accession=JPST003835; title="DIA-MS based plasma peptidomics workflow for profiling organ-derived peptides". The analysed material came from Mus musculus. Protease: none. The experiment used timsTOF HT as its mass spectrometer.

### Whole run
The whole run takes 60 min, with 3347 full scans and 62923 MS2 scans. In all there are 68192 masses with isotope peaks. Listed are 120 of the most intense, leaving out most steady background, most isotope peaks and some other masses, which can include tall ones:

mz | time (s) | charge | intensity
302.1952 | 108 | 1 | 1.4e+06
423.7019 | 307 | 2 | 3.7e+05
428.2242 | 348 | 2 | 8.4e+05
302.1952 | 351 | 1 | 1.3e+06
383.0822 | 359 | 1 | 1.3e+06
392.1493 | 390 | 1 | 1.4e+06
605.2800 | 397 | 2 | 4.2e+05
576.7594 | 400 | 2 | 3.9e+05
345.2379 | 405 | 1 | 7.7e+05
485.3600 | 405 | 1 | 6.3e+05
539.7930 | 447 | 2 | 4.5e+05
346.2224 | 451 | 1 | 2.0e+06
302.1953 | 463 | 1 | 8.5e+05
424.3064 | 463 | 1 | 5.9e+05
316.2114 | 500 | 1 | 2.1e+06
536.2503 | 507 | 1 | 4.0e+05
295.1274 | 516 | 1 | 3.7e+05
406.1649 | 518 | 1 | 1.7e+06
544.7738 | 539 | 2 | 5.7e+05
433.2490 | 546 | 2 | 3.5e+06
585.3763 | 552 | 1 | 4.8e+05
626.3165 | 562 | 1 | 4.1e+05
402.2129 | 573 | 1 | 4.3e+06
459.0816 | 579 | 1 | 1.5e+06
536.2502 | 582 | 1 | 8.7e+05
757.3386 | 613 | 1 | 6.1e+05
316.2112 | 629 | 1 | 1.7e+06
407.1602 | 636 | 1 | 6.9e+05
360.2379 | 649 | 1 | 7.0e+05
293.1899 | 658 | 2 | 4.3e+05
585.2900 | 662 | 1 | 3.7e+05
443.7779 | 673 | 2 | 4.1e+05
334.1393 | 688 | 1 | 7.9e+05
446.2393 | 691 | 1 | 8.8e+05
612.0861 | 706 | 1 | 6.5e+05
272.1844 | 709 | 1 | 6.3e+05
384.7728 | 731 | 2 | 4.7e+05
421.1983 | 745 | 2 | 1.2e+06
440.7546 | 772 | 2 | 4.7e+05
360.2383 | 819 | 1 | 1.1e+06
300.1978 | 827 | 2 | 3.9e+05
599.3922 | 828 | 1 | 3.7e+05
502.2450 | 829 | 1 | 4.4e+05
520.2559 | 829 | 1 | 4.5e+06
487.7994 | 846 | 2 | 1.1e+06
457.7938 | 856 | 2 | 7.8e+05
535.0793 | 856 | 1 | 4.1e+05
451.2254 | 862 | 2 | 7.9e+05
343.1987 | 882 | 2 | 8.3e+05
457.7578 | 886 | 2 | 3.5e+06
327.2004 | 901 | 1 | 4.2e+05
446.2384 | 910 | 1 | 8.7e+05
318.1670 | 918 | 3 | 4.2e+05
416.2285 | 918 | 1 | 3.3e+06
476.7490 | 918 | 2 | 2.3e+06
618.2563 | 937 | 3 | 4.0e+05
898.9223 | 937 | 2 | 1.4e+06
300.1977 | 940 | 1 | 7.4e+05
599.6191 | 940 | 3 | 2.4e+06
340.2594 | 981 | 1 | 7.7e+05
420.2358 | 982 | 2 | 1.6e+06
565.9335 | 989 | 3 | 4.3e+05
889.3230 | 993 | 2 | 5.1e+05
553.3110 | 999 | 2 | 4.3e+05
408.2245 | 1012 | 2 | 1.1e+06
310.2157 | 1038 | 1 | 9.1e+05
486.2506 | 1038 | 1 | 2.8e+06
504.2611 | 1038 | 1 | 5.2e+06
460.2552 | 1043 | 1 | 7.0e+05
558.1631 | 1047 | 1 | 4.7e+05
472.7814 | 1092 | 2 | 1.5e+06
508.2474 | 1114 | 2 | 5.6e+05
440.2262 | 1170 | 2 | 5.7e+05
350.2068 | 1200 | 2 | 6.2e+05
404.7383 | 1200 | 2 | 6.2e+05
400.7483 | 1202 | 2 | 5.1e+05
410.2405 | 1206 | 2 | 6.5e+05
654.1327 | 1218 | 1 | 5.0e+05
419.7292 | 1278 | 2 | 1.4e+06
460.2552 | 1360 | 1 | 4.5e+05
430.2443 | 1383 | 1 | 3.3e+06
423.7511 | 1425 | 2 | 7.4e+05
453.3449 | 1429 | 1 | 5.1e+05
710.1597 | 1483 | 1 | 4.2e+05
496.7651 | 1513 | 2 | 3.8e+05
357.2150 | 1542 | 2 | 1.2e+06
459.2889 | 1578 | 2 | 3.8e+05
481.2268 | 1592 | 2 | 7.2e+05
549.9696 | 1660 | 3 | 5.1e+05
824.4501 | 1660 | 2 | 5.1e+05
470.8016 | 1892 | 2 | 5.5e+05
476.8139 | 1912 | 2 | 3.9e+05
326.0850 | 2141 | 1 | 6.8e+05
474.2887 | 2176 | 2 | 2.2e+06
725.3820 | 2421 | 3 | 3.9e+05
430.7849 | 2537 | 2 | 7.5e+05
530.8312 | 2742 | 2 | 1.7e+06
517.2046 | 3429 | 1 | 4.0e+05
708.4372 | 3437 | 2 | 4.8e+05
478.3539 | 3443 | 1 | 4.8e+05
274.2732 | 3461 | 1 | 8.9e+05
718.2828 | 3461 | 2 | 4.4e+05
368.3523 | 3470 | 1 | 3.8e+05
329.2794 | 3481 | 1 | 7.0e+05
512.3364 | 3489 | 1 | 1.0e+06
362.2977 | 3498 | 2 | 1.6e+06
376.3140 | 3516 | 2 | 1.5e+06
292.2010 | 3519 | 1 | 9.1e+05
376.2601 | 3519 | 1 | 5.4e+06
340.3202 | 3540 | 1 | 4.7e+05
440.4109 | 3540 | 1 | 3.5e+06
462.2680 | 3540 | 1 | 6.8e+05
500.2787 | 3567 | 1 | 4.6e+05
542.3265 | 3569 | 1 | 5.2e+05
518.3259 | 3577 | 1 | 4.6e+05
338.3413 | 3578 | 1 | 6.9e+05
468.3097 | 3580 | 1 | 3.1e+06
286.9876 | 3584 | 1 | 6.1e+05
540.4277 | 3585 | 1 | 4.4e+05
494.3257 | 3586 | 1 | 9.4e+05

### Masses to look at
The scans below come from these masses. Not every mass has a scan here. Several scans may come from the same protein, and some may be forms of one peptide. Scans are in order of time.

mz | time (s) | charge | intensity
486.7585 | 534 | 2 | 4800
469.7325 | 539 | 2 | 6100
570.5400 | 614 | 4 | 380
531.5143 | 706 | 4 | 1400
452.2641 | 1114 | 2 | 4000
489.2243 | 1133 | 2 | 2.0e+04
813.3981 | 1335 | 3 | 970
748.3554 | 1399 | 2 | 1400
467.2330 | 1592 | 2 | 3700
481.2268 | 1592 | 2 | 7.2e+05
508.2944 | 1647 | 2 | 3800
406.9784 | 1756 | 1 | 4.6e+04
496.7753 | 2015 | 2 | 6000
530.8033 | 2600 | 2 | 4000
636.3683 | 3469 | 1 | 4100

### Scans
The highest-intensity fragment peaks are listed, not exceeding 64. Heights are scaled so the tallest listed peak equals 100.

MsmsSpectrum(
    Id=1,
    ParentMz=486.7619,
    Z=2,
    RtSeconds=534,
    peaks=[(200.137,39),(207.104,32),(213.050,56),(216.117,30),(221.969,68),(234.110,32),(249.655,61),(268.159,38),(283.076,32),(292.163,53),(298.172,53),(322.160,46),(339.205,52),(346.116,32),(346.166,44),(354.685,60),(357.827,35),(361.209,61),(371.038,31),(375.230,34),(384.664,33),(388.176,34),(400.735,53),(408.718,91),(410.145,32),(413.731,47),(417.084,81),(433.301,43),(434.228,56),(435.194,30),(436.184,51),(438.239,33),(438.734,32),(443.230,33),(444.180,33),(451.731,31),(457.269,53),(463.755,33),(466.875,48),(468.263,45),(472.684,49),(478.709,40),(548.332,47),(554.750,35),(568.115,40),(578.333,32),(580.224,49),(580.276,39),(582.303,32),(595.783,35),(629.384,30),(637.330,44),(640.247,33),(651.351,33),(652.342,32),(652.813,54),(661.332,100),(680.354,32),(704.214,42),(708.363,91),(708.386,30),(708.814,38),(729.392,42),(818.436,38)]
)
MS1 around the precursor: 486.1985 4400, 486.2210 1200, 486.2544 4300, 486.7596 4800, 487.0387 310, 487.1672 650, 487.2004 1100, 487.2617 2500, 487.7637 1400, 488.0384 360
Likeliest peptide: VGSKSGYKF - tentative
From: WD repeat domain phosphoinositide-interacting protein 2 (Wipi2, Q80W47), if the peptide is right
Fragment annotation: {"y6": 729.392, "y7 2+": 408.718, "b7-H2O": 661.332}

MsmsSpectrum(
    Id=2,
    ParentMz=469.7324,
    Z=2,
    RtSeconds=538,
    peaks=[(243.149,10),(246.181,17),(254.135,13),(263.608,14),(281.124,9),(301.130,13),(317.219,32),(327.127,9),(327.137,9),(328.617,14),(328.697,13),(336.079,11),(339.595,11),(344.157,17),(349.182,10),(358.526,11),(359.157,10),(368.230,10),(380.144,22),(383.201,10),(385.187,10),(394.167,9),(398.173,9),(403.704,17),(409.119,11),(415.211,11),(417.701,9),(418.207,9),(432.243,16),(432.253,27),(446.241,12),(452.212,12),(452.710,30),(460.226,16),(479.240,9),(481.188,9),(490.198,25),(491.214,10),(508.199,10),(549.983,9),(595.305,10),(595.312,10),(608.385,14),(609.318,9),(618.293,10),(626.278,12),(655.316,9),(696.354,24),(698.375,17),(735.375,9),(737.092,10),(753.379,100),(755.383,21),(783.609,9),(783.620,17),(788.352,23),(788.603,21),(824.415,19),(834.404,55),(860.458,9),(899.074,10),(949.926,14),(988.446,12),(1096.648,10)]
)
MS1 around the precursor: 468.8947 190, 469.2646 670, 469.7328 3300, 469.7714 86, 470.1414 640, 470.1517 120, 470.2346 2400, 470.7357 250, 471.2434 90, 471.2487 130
Likeliest peptide: NAGTYDAKV - firm
From: Tubulin polymerization-promoting protein family member 3 (Tppp3, Q9CRB6)
Fragment annotation: {"y2": 246.181, "y3": 317.219, "y4": 432.243, "y5": 595.305, "y6": 696.354, "y7": 753.379, "y8": 824.415, "b4": 344.157, "y7-H2O": 735.375, "y8-H2O 2+": 403.704, "b4-NH3": 327.127, "b5-NH3": 490.198, "internal-TYD": 380.144}

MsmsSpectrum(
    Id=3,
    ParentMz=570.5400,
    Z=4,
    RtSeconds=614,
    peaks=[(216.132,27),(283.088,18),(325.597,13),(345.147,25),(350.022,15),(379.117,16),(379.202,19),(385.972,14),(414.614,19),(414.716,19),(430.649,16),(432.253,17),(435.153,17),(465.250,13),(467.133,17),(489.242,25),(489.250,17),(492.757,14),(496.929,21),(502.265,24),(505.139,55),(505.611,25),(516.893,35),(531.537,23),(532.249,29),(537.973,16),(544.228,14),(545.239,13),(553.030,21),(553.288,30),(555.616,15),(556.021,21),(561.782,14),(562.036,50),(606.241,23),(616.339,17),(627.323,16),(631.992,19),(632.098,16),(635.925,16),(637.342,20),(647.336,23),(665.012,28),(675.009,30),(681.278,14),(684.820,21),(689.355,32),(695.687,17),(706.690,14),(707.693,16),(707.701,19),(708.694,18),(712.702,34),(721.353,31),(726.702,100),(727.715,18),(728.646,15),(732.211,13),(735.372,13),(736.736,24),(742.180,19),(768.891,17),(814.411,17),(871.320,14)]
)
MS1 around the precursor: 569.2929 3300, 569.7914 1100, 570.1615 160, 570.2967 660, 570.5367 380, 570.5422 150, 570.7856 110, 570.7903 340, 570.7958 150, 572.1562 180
Likeliest peptide: TGGAVDRLTDTSKYTGSHKER - good
From: Tubulin polymerization-promoting protein family member 3 (Tppp3, Q9CRB6)
Fragment annotation: {"y3": 432.253, "y7": 814.411, "y8 2+": 489.242, "y9 2+": 553.288, "y11 2+": 647.336, "y16 3+": 631.992, "y17 3+": 665.012, "y19 3+": 707.693, "y20 3+": 726.702, "b14 3+": 489.250}

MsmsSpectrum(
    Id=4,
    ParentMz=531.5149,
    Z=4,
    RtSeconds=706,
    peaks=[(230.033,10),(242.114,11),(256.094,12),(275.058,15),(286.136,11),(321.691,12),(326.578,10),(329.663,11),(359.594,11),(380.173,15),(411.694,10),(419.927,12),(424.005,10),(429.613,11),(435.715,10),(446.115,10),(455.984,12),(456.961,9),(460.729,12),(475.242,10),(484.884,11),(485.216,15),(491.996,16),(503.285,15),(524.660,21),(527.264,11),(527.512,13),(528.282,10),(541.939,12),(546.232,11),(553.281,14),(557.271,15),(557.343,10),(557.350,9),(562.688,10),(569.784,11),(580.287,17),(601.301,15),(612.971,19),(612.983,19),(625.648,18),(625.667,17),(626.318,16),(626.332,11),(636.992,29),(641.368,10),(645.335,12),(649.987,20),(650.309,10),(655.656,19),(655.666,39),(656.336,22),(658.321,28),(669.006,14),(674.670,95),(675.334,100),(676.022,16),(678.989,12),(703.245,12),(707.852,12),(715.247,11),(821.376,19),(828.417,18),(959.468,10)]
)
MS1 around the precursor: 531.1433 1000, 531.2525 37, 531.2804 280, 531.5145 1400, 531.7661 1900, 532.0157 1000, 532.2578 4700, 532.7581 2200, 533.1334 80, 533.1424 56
Against scan 3, this peptide measures about 156.10 Da lighter. Moved by the same mass, divided by the ion's charge: that scan's y7 to 658.321 (y6 here), y9 2+ to 475.242 (y8 2+ here), y17 3+ to 612.971 (y16 3+ here), y19 3+ to 655.656 (y18 3+ here), y20 3+ to 674.670 (y19 3+ here).
Likeliest peptide: TGGAVDRLTDTSKYTGSHKE - good
From: Tubulin polymerization-promoting protein family member 3 (Tppp3, Q9CRB6)
Fragment annotation: {"y5": 557.271, "y6": 658.321, "y6 2+": 329.663, "y7": 821.376, "y8 2+": 475.242, "y16 3+": 612.971, "y18 3+": 655.656, "y18 4+": 491.996, "y19 3+": 674.670, "b16 3+": 541.939, "y4-NH3 2+": 242.114, "precursor-NH3 4+": 527.264, "precursor-NH3 4+ iso1": 527.512}

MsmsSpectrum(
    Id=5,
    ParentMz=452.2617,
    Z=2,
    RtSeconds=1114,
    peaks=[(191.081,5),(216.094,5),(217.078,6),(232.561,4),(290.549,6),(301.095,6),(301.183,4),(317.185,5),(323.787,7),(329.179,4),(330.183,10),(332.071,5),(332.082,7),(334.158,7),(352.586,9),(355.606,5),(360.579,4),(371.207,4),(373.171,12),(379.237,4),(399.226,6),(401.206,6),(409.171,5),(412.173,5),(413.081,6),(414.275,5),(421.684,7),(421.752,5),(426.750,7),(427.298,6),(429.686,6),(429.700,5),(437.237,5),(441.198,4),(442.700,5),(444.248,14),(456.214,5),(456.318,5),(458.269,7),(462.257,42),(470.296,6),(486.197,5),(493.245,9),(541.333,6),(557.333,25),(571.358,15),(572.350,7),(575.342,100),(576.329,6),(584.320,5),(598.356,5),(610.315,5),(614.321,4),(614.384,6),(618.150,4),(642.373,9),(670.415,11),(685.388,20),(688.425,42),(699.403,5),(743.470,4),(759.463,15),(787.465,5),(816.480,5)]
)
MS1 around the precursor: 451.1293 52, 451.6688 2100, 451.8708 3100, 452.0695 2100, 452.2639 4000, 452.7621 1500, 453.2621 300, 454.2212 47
Likeliest peptide: SGALLKDTV - fair; alternatively SQLLEKVS - speculative; alternatively NTLIKDLS - speculative
The fragments do not clearly separate these candidates.
From: Serine/threonine-protein kinase pim-1 (Pim1, P06803), if the peptide is right
Fragment annotation (best match): {"y3": 334.158, "y4": 462.257, "y5": 575.342, "y6": 688.425, "y7": 759.463, "y8": 816.480, "b3": 216.094, "b4": 329.179, "b7": 685.388, "y4-H2O": 444.248, "y5-H2O": 557.333, "y6-H2O": 670.415, "internal-LLKD": 470.296}

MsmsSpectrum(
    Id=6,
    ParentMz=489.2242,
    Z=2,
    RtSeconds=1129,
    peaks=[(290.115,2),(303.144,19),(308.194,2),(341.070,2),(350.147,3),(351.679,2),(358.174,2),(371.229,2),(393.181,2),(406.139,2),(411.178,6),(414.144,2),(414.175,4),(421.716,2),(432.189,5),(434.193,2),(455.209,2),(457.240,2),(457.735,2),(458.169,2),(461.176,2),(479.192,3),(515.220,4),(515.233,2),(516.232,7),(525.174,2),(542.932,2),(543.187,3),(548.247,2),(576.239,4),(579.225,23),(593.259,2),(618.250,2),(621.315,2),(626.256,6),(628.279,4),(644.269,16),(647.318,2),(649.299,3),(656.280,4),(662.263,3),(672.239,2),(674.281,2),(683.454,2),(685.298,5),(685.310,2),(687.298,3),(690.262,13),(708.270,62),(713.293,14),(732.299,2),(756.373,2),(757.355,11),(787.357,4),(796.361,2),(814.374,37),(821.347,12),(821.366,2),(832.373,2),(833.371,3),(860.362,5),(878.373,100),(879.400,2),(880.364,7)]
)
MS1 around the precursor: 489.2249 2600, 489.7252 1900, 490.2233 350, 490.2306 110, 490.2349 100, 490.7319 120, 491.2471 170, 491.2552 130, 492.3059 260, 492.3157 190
Likeliest peptide: VGIEM[Oxidation]EHF - firm
From: Tyrosine aminotransferase (Tat, Q8QZR1)
Fragment annotation: {"y2": 303.144, "y3": 432.189, "y4": 579.225, "y4 2+": 290.115, "y5": 708.270, "y6": 821.347, "y6 2+": 411.178, "y7": 878.373, "y3-H2O": 414.175, "y5-CH4SO": 644.269, "y5-H2O": 690.262, "y6-CH4SO": 757.355, "y7-CH4SO": 814.374, "y7-H2O": 860.362, "internal-M[Oxidation]EH": 414.144, "internal-EM[Oxidation]EH": 543.187}

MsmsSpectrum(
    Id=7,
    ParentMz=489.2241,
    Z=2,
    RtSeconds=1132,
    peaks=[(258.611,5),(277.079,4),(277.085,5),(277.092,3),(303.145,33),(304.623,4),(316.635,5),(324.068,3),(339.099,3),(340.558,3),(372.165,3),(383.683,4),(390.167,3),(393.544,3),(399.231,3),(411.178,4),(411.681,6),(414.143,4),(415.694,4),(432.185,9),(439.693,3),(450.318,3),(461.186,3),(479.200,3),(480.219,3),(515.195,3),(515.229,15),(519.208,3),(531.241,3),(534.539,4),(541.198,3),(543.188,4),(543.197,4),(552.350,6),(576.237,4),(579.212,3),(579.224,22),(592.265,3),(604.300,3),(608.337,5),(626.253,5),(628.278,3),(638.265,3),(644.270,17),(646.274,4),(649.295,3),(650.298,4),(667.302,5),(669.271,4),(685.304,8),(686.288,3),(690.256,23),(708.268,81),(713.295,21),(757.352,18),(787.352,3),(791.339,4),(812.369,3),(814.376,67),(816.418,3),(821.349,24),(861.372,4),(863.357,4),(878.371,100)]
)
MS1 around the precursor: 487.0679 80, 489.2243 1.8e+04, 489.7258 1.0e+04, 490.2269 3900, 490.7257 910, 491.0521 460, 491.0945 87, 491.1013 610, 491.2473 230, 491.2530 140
Same precursor as scan 6 and at about the same time. Recurring here: scan 6's y2, y3, y4, y5, y6, y6 2+ and y7.
Likeliest peptide: VGIEM[Oxidation]EHF - firm
From: Tyrosine aminotransferase (Tat, Q8QZR1)
Fragment annotation: {"y2": 303.145, "y3": 432.185, "y4": 579.224, "y5": 708.268, "y6": 821.349, "y6 2+": 411.178, "y7": 878.371, "y7 2+": 439.693, "b7": 812.369, "y4-CH4SO": 515.229, "y5-CH4SO": 644.270, "y5-H2O": 690.256, "y6-CH4SO": 757.352, "y7-CH4SO": 814.376, "precursor-H2O 2+": 480.219, "internal-EM[Oxidation]": 277.085, "internal-IEM[Oxidation]": 390.167, "internal-M[Oxidation]EH": 414.143, "internal-IEM[Oxidation]E": 519.208, "internal-EM[Oxidation]EH": 543.188}

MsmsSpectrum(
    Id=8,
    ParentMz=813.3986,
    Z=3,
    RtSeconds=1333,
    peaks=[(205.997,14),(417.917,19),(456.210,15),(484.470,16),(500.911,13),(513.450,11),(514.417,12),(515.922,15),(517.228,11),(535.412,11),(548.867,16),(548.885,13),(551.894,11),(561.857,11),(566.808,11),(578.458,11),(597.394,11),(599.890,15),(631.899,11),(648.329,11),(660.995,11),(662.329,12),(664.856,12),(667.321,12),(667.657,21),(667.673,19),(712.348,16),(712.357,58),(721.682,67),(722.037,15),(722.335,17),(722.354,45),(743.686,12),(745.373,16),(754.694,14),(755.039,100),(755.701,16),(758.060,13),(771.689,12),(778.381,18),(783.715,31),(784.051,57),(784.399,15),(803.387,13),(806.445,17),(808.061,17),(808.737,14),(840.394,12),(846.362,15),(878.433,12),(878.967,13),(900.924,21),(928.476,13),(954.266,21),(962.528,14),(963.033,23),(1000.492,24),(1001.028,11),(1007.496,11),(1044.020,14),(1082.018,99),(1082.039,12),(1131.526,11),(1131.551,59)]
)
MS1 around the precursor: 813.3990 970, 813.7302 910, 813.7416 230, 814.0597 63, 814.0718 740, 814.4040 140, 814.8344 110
Likeliest peptide: DESGKGKGIAGRQDILDDSGYVSA - speculative
From: Tubulin polymerization-promoting protein family member 3 (Tppp3, Q9CRB6), if the peptide is right
Fragment annotation: {"b5": 517.228, "b11": 1000.492, "b18 2+": 928.476, "b21 2+": 1082.018, "b22 2+": 1131.551}

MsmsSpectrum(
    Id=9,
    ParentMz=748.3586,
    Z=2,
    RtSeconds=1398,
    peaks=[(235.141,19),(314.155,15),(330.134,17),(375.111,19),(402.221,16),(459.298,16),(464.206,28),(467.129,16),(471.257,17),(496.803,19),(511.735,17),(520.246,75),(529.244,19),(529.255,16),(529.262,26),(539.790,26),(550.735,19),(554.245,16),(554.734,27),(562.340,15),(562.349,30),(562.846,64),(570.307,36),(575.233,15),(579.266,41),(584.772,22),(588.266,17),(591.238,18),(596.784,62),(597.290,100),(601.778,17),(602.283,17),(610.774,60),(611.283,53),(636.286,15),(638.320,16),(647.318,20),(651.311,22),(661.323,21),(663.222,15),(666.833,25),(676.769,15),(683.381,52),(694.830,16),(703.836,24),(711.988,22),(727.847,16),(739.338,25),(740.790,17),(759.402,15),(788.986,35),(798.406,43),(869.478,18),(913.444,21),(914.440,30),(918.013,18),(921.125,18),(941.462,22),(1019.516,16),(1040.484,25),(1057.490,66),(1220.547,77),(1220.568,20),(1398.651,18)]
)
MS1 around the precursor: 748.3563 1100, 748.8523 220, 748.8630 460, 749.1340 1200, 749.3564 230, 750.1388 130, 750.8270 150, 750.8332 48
Likeliest peptide: GRQDILDDSGYVSA - firm
From: Tubulin polymerization-promoting protein family member 3 (Tppp3, Q9CRB6)
Fragment annotation: {"b5": 570.307, "b6": 683.381, "b7": 798.406, "b8": 913.444, "b10": 1057.490, "b10 2+": 529.244, "b11": 1220.547, "b11 2+": 610.774, "b13 2+": 703.836, "b10-NH3": 1040.484, "b10-H2O 2+": 520.246, "b11-H2O 2+": 601.778, "b12-H2O 2+": 651.311, "b13-H2O 2+": 694.830, "precursor-H2O 2+": 739.338, "internal-DDSG": 375.111, "b11-H2O 2+ iso1": 602.283}

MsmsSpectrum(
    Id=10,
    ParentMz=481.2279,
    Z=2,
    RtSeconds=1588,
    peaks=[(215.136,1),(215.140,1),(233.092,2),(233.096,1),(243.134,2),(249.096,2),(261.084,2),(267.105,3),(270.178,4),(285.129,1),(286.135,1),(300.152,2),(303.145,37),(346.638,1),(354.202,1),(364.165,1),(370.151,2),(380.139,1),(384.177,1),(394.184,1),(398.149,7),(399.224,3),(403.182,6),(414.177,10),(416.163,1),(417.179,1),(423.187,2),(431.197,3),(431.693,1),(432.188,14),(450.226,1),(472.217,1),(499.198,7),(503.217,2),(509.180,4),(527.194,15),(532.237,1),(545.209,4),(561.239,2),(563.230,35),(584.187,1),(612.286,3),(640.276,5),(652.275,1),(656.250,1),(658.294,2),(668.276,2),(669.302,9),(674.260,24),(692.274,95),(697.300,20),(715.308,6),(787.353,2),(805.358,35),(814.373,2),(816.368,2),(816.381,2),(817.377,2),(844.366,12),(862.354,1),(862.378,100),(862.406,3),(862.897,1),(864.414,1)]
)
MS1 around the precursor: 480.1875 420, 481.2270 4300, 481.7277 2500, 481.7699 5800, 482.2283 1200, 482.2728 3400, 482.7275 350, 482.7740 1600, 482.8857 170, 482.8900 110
Relative to scan 7, this peptide measures about 15.99 Da lighter. Shared peaks include that scan's y2 and y3. Moved by the same mass, divided by the ion's charge: scan 7's y4 to 563.230, y5 to 692.274, y6 to 805.358, y6 2+ to 403.182, y7 to 862.378.
Likeliest peptide: VGIEMEHF - firm
From: Tyrosine aminotransferase (Tat, Q8QZR1)
Fragment annotation: {"y2": 303.145, "y3": 432.188, "y4": 563.230, "y5": 692.274, "y5 2+": 346.638, "y6": 805.358, "y6 2+": 403.182, "y7": 862.378, "y7 2+": 431.693, "b3": 270.178, "b4": 399.224, "y3-H2O": 414.177, "y5-H2O": 674.260, "y6-H2O": 787.353, "y7-H2O": 844.366, "precursor-H2O 2+": 472.217, "internal-IE-CO": 215.140, "internal-IE": 243.134, "internal-MEH-H2O": 380.139, "internal-MEH": 398.149, "internal-GIEM": 431.197, "internal-IEME": 503.217, "internal-EMEH": 527.194}

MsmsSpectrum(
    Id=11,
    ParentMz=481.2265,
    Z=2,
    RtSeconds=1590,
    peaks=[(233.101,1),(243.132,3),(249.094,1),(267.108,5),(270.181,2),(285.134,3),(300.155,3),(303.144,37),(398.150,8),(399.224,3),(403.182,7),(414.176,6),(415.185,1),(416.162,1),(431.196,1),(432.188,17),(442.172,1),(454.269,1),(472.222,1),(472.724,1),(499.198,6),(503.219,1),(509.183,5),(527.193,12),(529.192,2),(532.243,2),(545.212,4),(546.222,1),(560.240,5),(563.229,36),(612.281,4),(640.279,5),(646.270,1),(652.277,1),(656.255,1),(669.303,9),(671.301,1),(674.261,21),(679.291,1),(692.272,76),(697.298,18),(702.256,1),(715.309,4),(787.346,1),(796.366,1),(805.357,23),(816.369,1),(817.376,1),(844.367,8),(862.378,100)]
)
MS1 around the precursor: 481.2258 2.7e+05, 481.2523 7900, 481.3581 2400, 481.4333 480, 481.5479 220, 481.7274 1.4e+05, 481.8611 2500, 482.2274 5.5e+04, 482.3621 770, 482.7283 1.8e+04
Same precursor as scan 10 and at about the same time. The peaks in common include that scan's b4, y2, y3, y4, y5, y6, y6 2+ and y7.
Likeliest peptide: VGIEMEHF - firm
From: Tyrosine aminotransferase (Tat, Q8QZR1)
Fragment annotation: {"y2": 303.144, "y3": 432.188, "y4": 563.229, "y5": 692.272, "y6": 805.357, "y6 2+": 403.182, "y7": 862.378, "b3": 270.181, "b4": 399.224, "b7": 796.366, "y2-H2O": 285.134, "y3-H2O": 414.176, "y5-H2O": 674.261, "y6-H2O": 787.346, "y7-H2O": 844.367, "precursor-H2O 2+": 472.222, "internal-IE": 243.132, "internal-EH": 267.108, "internal-GIE": 300.155, "internal-MEH": 398.150, "internal-GIEM": 431.196, "internal-IEME": 503.219, "internal-EMEH": 527.193}

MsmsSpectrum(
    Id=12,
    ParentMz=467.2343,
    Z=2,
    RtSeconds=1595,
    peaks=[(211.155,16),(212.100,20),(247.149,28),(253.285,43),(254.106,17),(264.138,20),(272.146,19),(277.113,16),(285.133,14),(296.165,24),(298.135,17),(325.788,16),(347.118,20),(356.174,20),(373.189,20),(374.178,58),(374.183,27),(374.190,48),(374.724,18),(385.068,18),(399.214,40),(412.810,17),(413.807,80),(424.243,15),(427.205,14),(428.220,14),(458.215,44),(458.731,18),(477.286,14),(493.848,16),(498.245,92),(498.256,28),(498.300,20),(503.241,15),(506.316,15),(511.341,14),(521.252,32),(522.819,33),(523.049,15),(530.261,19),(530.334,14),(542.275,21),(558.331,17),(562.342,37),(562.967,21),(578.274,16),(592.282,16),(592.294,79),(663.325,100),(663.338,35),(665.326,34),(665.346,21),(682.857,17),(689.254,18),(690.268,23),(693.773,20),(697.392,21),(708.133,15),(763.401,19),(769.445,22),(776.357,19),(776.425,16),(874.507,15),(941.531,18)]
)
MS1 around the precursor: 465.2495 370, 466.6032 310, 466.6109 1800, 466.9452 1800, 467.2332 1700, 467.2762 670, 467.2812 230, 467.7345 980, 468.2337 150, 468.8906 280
Likeliest peptide: NGVAAFHAF - good
From: Regulator of G-protein signaling 16 (Rgs16, P97428)
Fragment annotation: {"y3": 374.183, "y4": 521.252, "y5": 592.282, "y6": 663.325, "y3-H2O": 356.174, "y4-H2O": 503.241, "b6-H2O": 542.275}

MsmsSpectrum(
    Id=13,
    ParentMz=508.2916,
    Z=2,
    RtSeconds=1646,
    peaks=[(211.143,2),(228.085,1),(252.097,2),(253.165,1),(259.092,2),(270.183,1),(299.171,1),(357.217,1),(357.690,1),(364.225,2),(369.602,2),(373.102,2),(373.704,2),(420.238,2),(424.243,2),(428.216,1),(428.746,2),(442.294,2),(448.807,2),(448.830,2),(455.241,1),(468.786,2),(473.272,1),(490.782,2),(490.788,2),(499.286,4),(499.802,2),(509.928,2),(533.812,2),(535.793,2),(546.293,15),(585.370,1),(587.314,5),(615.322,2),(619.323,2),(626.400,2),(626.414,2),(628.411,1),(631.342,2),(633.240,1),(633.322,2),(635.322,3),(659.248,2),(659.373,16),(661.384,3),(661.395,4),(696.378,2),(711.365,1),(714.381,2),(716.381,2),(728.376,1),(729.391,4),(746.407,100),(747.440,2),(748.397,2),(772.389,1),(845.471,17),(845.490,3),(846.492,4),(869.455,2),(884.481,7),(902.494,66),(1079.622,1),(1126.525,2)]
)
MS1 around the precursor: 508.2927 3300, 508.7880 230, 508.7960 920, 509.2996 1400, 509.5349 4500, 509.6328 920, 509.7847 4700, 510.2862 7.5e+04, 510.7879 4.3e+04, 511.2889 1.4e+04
Likeliest peptide: LGVSIREEL - firm
From: Na(+)/H(+) exchange regulatory cofactor NHE-RF1 (Nherf1, P70441)
Fragment annotation: {"y4": 546.293, "y5": 659.373, "y6": 746.407, "y6 2+": 373.704, "y7": 845.471, "y8": 902.494, "b3": 270.183, "b4": 357.217, "b6": 626.400, "b8": 884.481, "y6-NH3": 729.391, "precursor-H2O 2+": 499.286, "internal-EE": 259.092}

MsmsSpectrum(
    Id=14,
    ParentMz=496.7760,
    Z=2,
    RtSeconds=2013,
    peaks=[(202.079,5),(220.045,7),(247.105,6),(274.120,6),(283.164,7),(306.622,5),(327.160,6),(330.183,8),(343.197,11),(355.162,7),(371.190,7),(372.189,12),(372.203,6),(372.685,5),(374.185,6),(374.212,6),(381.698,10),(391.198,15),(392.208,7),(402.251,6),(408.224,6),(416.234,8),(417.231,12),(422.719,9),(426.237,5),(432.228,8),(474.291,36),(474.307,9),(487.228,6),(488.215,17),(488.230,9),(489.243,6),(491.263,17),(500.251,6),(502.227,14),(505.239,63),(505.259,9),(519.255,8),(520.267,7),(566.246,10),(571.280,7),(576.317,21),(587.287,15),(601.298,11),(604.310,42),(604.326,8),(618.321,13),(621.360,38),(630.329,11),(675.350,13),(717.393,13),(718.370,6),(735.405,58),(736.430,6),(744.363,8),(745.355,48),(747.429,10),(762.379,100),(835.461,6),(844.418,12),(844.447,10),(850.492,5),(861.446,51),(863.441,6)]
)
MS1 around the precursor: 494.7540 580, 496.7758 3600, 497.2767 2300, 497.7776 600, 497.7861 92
Likeliest peptide: SGLNFKDVL - firm
From: AT-rich interactive domain-containing protein 5B (Arid5b, Q8BM75)
Fragment annotation: {"y4": 474.291, "y5": 621.360, "y6": 735.405, "b4": 372.189, "b5": 519.255, "b7": 762.379, "b7 2+": 381.698, "b8": 861.446, "y5-NH3": 604.326, "y6-H2O": 717.393, "y6-NH3": 718.370, "y7-NH3 2+": 416.234, "b4-NH3": 355.162, "b5-NH3": 502.227, "b6-NH3": 630.329, "b7-H2O": 744.363, "b7-NH3": 745.355, "b7-H2O 2+": 372.685, "b8-NH3": 844.418, "b8-NH3 2+": 422.719, "a5": 491.263, "internal-KDV": 343.197, "internal-FKD": 391.198, "internal-GLNF": 432.228, "internal-NFKD": 505.239}

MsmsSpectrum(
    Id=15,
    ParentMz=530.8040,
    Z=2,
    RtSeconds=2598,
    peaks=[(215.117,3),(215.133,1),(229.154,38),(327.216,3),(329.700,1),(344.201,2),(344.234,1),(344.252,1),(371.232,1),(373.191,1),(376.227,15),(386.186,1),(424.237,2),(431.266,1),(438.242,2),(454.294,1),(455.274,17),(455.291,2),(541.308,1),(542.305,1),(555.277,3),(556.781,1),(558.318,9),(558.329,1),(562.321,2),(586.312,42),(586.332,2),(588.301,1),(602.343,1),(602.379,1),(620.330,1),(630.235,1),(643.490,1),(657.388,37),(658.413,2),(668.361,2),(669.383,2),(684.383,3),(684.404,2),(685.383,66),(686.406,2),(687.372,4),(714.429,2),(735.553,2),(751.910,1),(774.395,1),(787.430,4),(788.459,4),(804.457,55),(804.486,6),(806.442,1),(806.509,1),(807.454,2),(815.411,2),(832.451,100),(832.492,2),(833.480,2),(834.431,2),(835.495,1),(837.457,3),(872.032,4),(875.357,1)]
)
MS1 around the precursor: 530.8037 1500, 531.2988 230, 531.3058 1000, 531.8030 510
Likeliest peptide: RGLQMVFPL - firm
From: NADH-ubiquinone oxidoreductase chain 4 (Mtnd4, P03911)
Fragment annotation: {"y2": 229.154, "y3": 376.227, "b3": 327.216, "b4": 455.274, "b5": 586.312, "b6": 685.383, "b7": 832.451, "b4-NH3": 438.242, "b6-NH3": 668.361, "b7-NH3": 815.411, "a5": 558.318, "a6": 657.388, "a7": 804.457, "internal-LQM": 373.191}

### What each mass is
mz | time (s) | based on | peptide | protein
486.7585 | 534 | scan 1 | VGSKSGYKF (uncertain) | Wipi2, if the peptide is right
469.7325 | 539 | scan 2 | NAGTYDAKV | Tppp3
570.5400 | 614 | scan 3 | TGGAVDRLTDTSKYTGSHKER | Tppp3
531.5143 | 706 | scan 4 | TGGAVDRLTDTSKYTGSHKE | Tppp3
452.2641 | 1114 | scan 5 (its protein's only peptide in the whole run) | SGALLKDTV (uncertain) | Pim1, if the peptide is right (rests on one peptide)
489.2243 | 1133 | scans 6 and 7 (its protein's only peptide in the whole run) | VGIEM[Oxidation]EHF | Tat (rests on one peptide)
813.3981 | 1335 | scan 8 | DESGKGKGIAGRQDILDDSGYVSA (only a guess) | Tppp3, if the peptide is right
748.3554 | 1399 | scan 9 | GRQDILDDSGYVSA | Tppp3
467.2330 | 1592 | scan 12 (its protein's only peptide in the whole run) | NGVAAFHAF | Rgs16 (rests on one peptide)
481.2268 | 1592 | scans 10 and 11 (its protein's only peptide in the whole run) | VGIEMEHF | Tat (rests on one peptide)
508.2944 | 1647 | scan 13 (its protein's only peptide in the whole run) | LGVSIREEL | Nherf1 (rests on one peptide)
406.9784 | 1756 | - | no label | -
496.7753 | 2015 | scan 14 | SGLNFKDVL | Arid5b
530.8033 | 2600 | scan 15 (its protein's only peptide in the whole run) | RGLQMVFPL | Mtnd4 (rests on one peptide)
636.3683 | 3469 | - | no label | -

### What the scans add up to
- Scans 2, 3, 4 and 9: 4 peptides of Tubulin polymerization-promoting protein family member 3 (Tppp3, Q9CRB6). These scans cover residues 118-138, 150-163 and 166-174 of its 176 residues. Scan 8 may belong here too.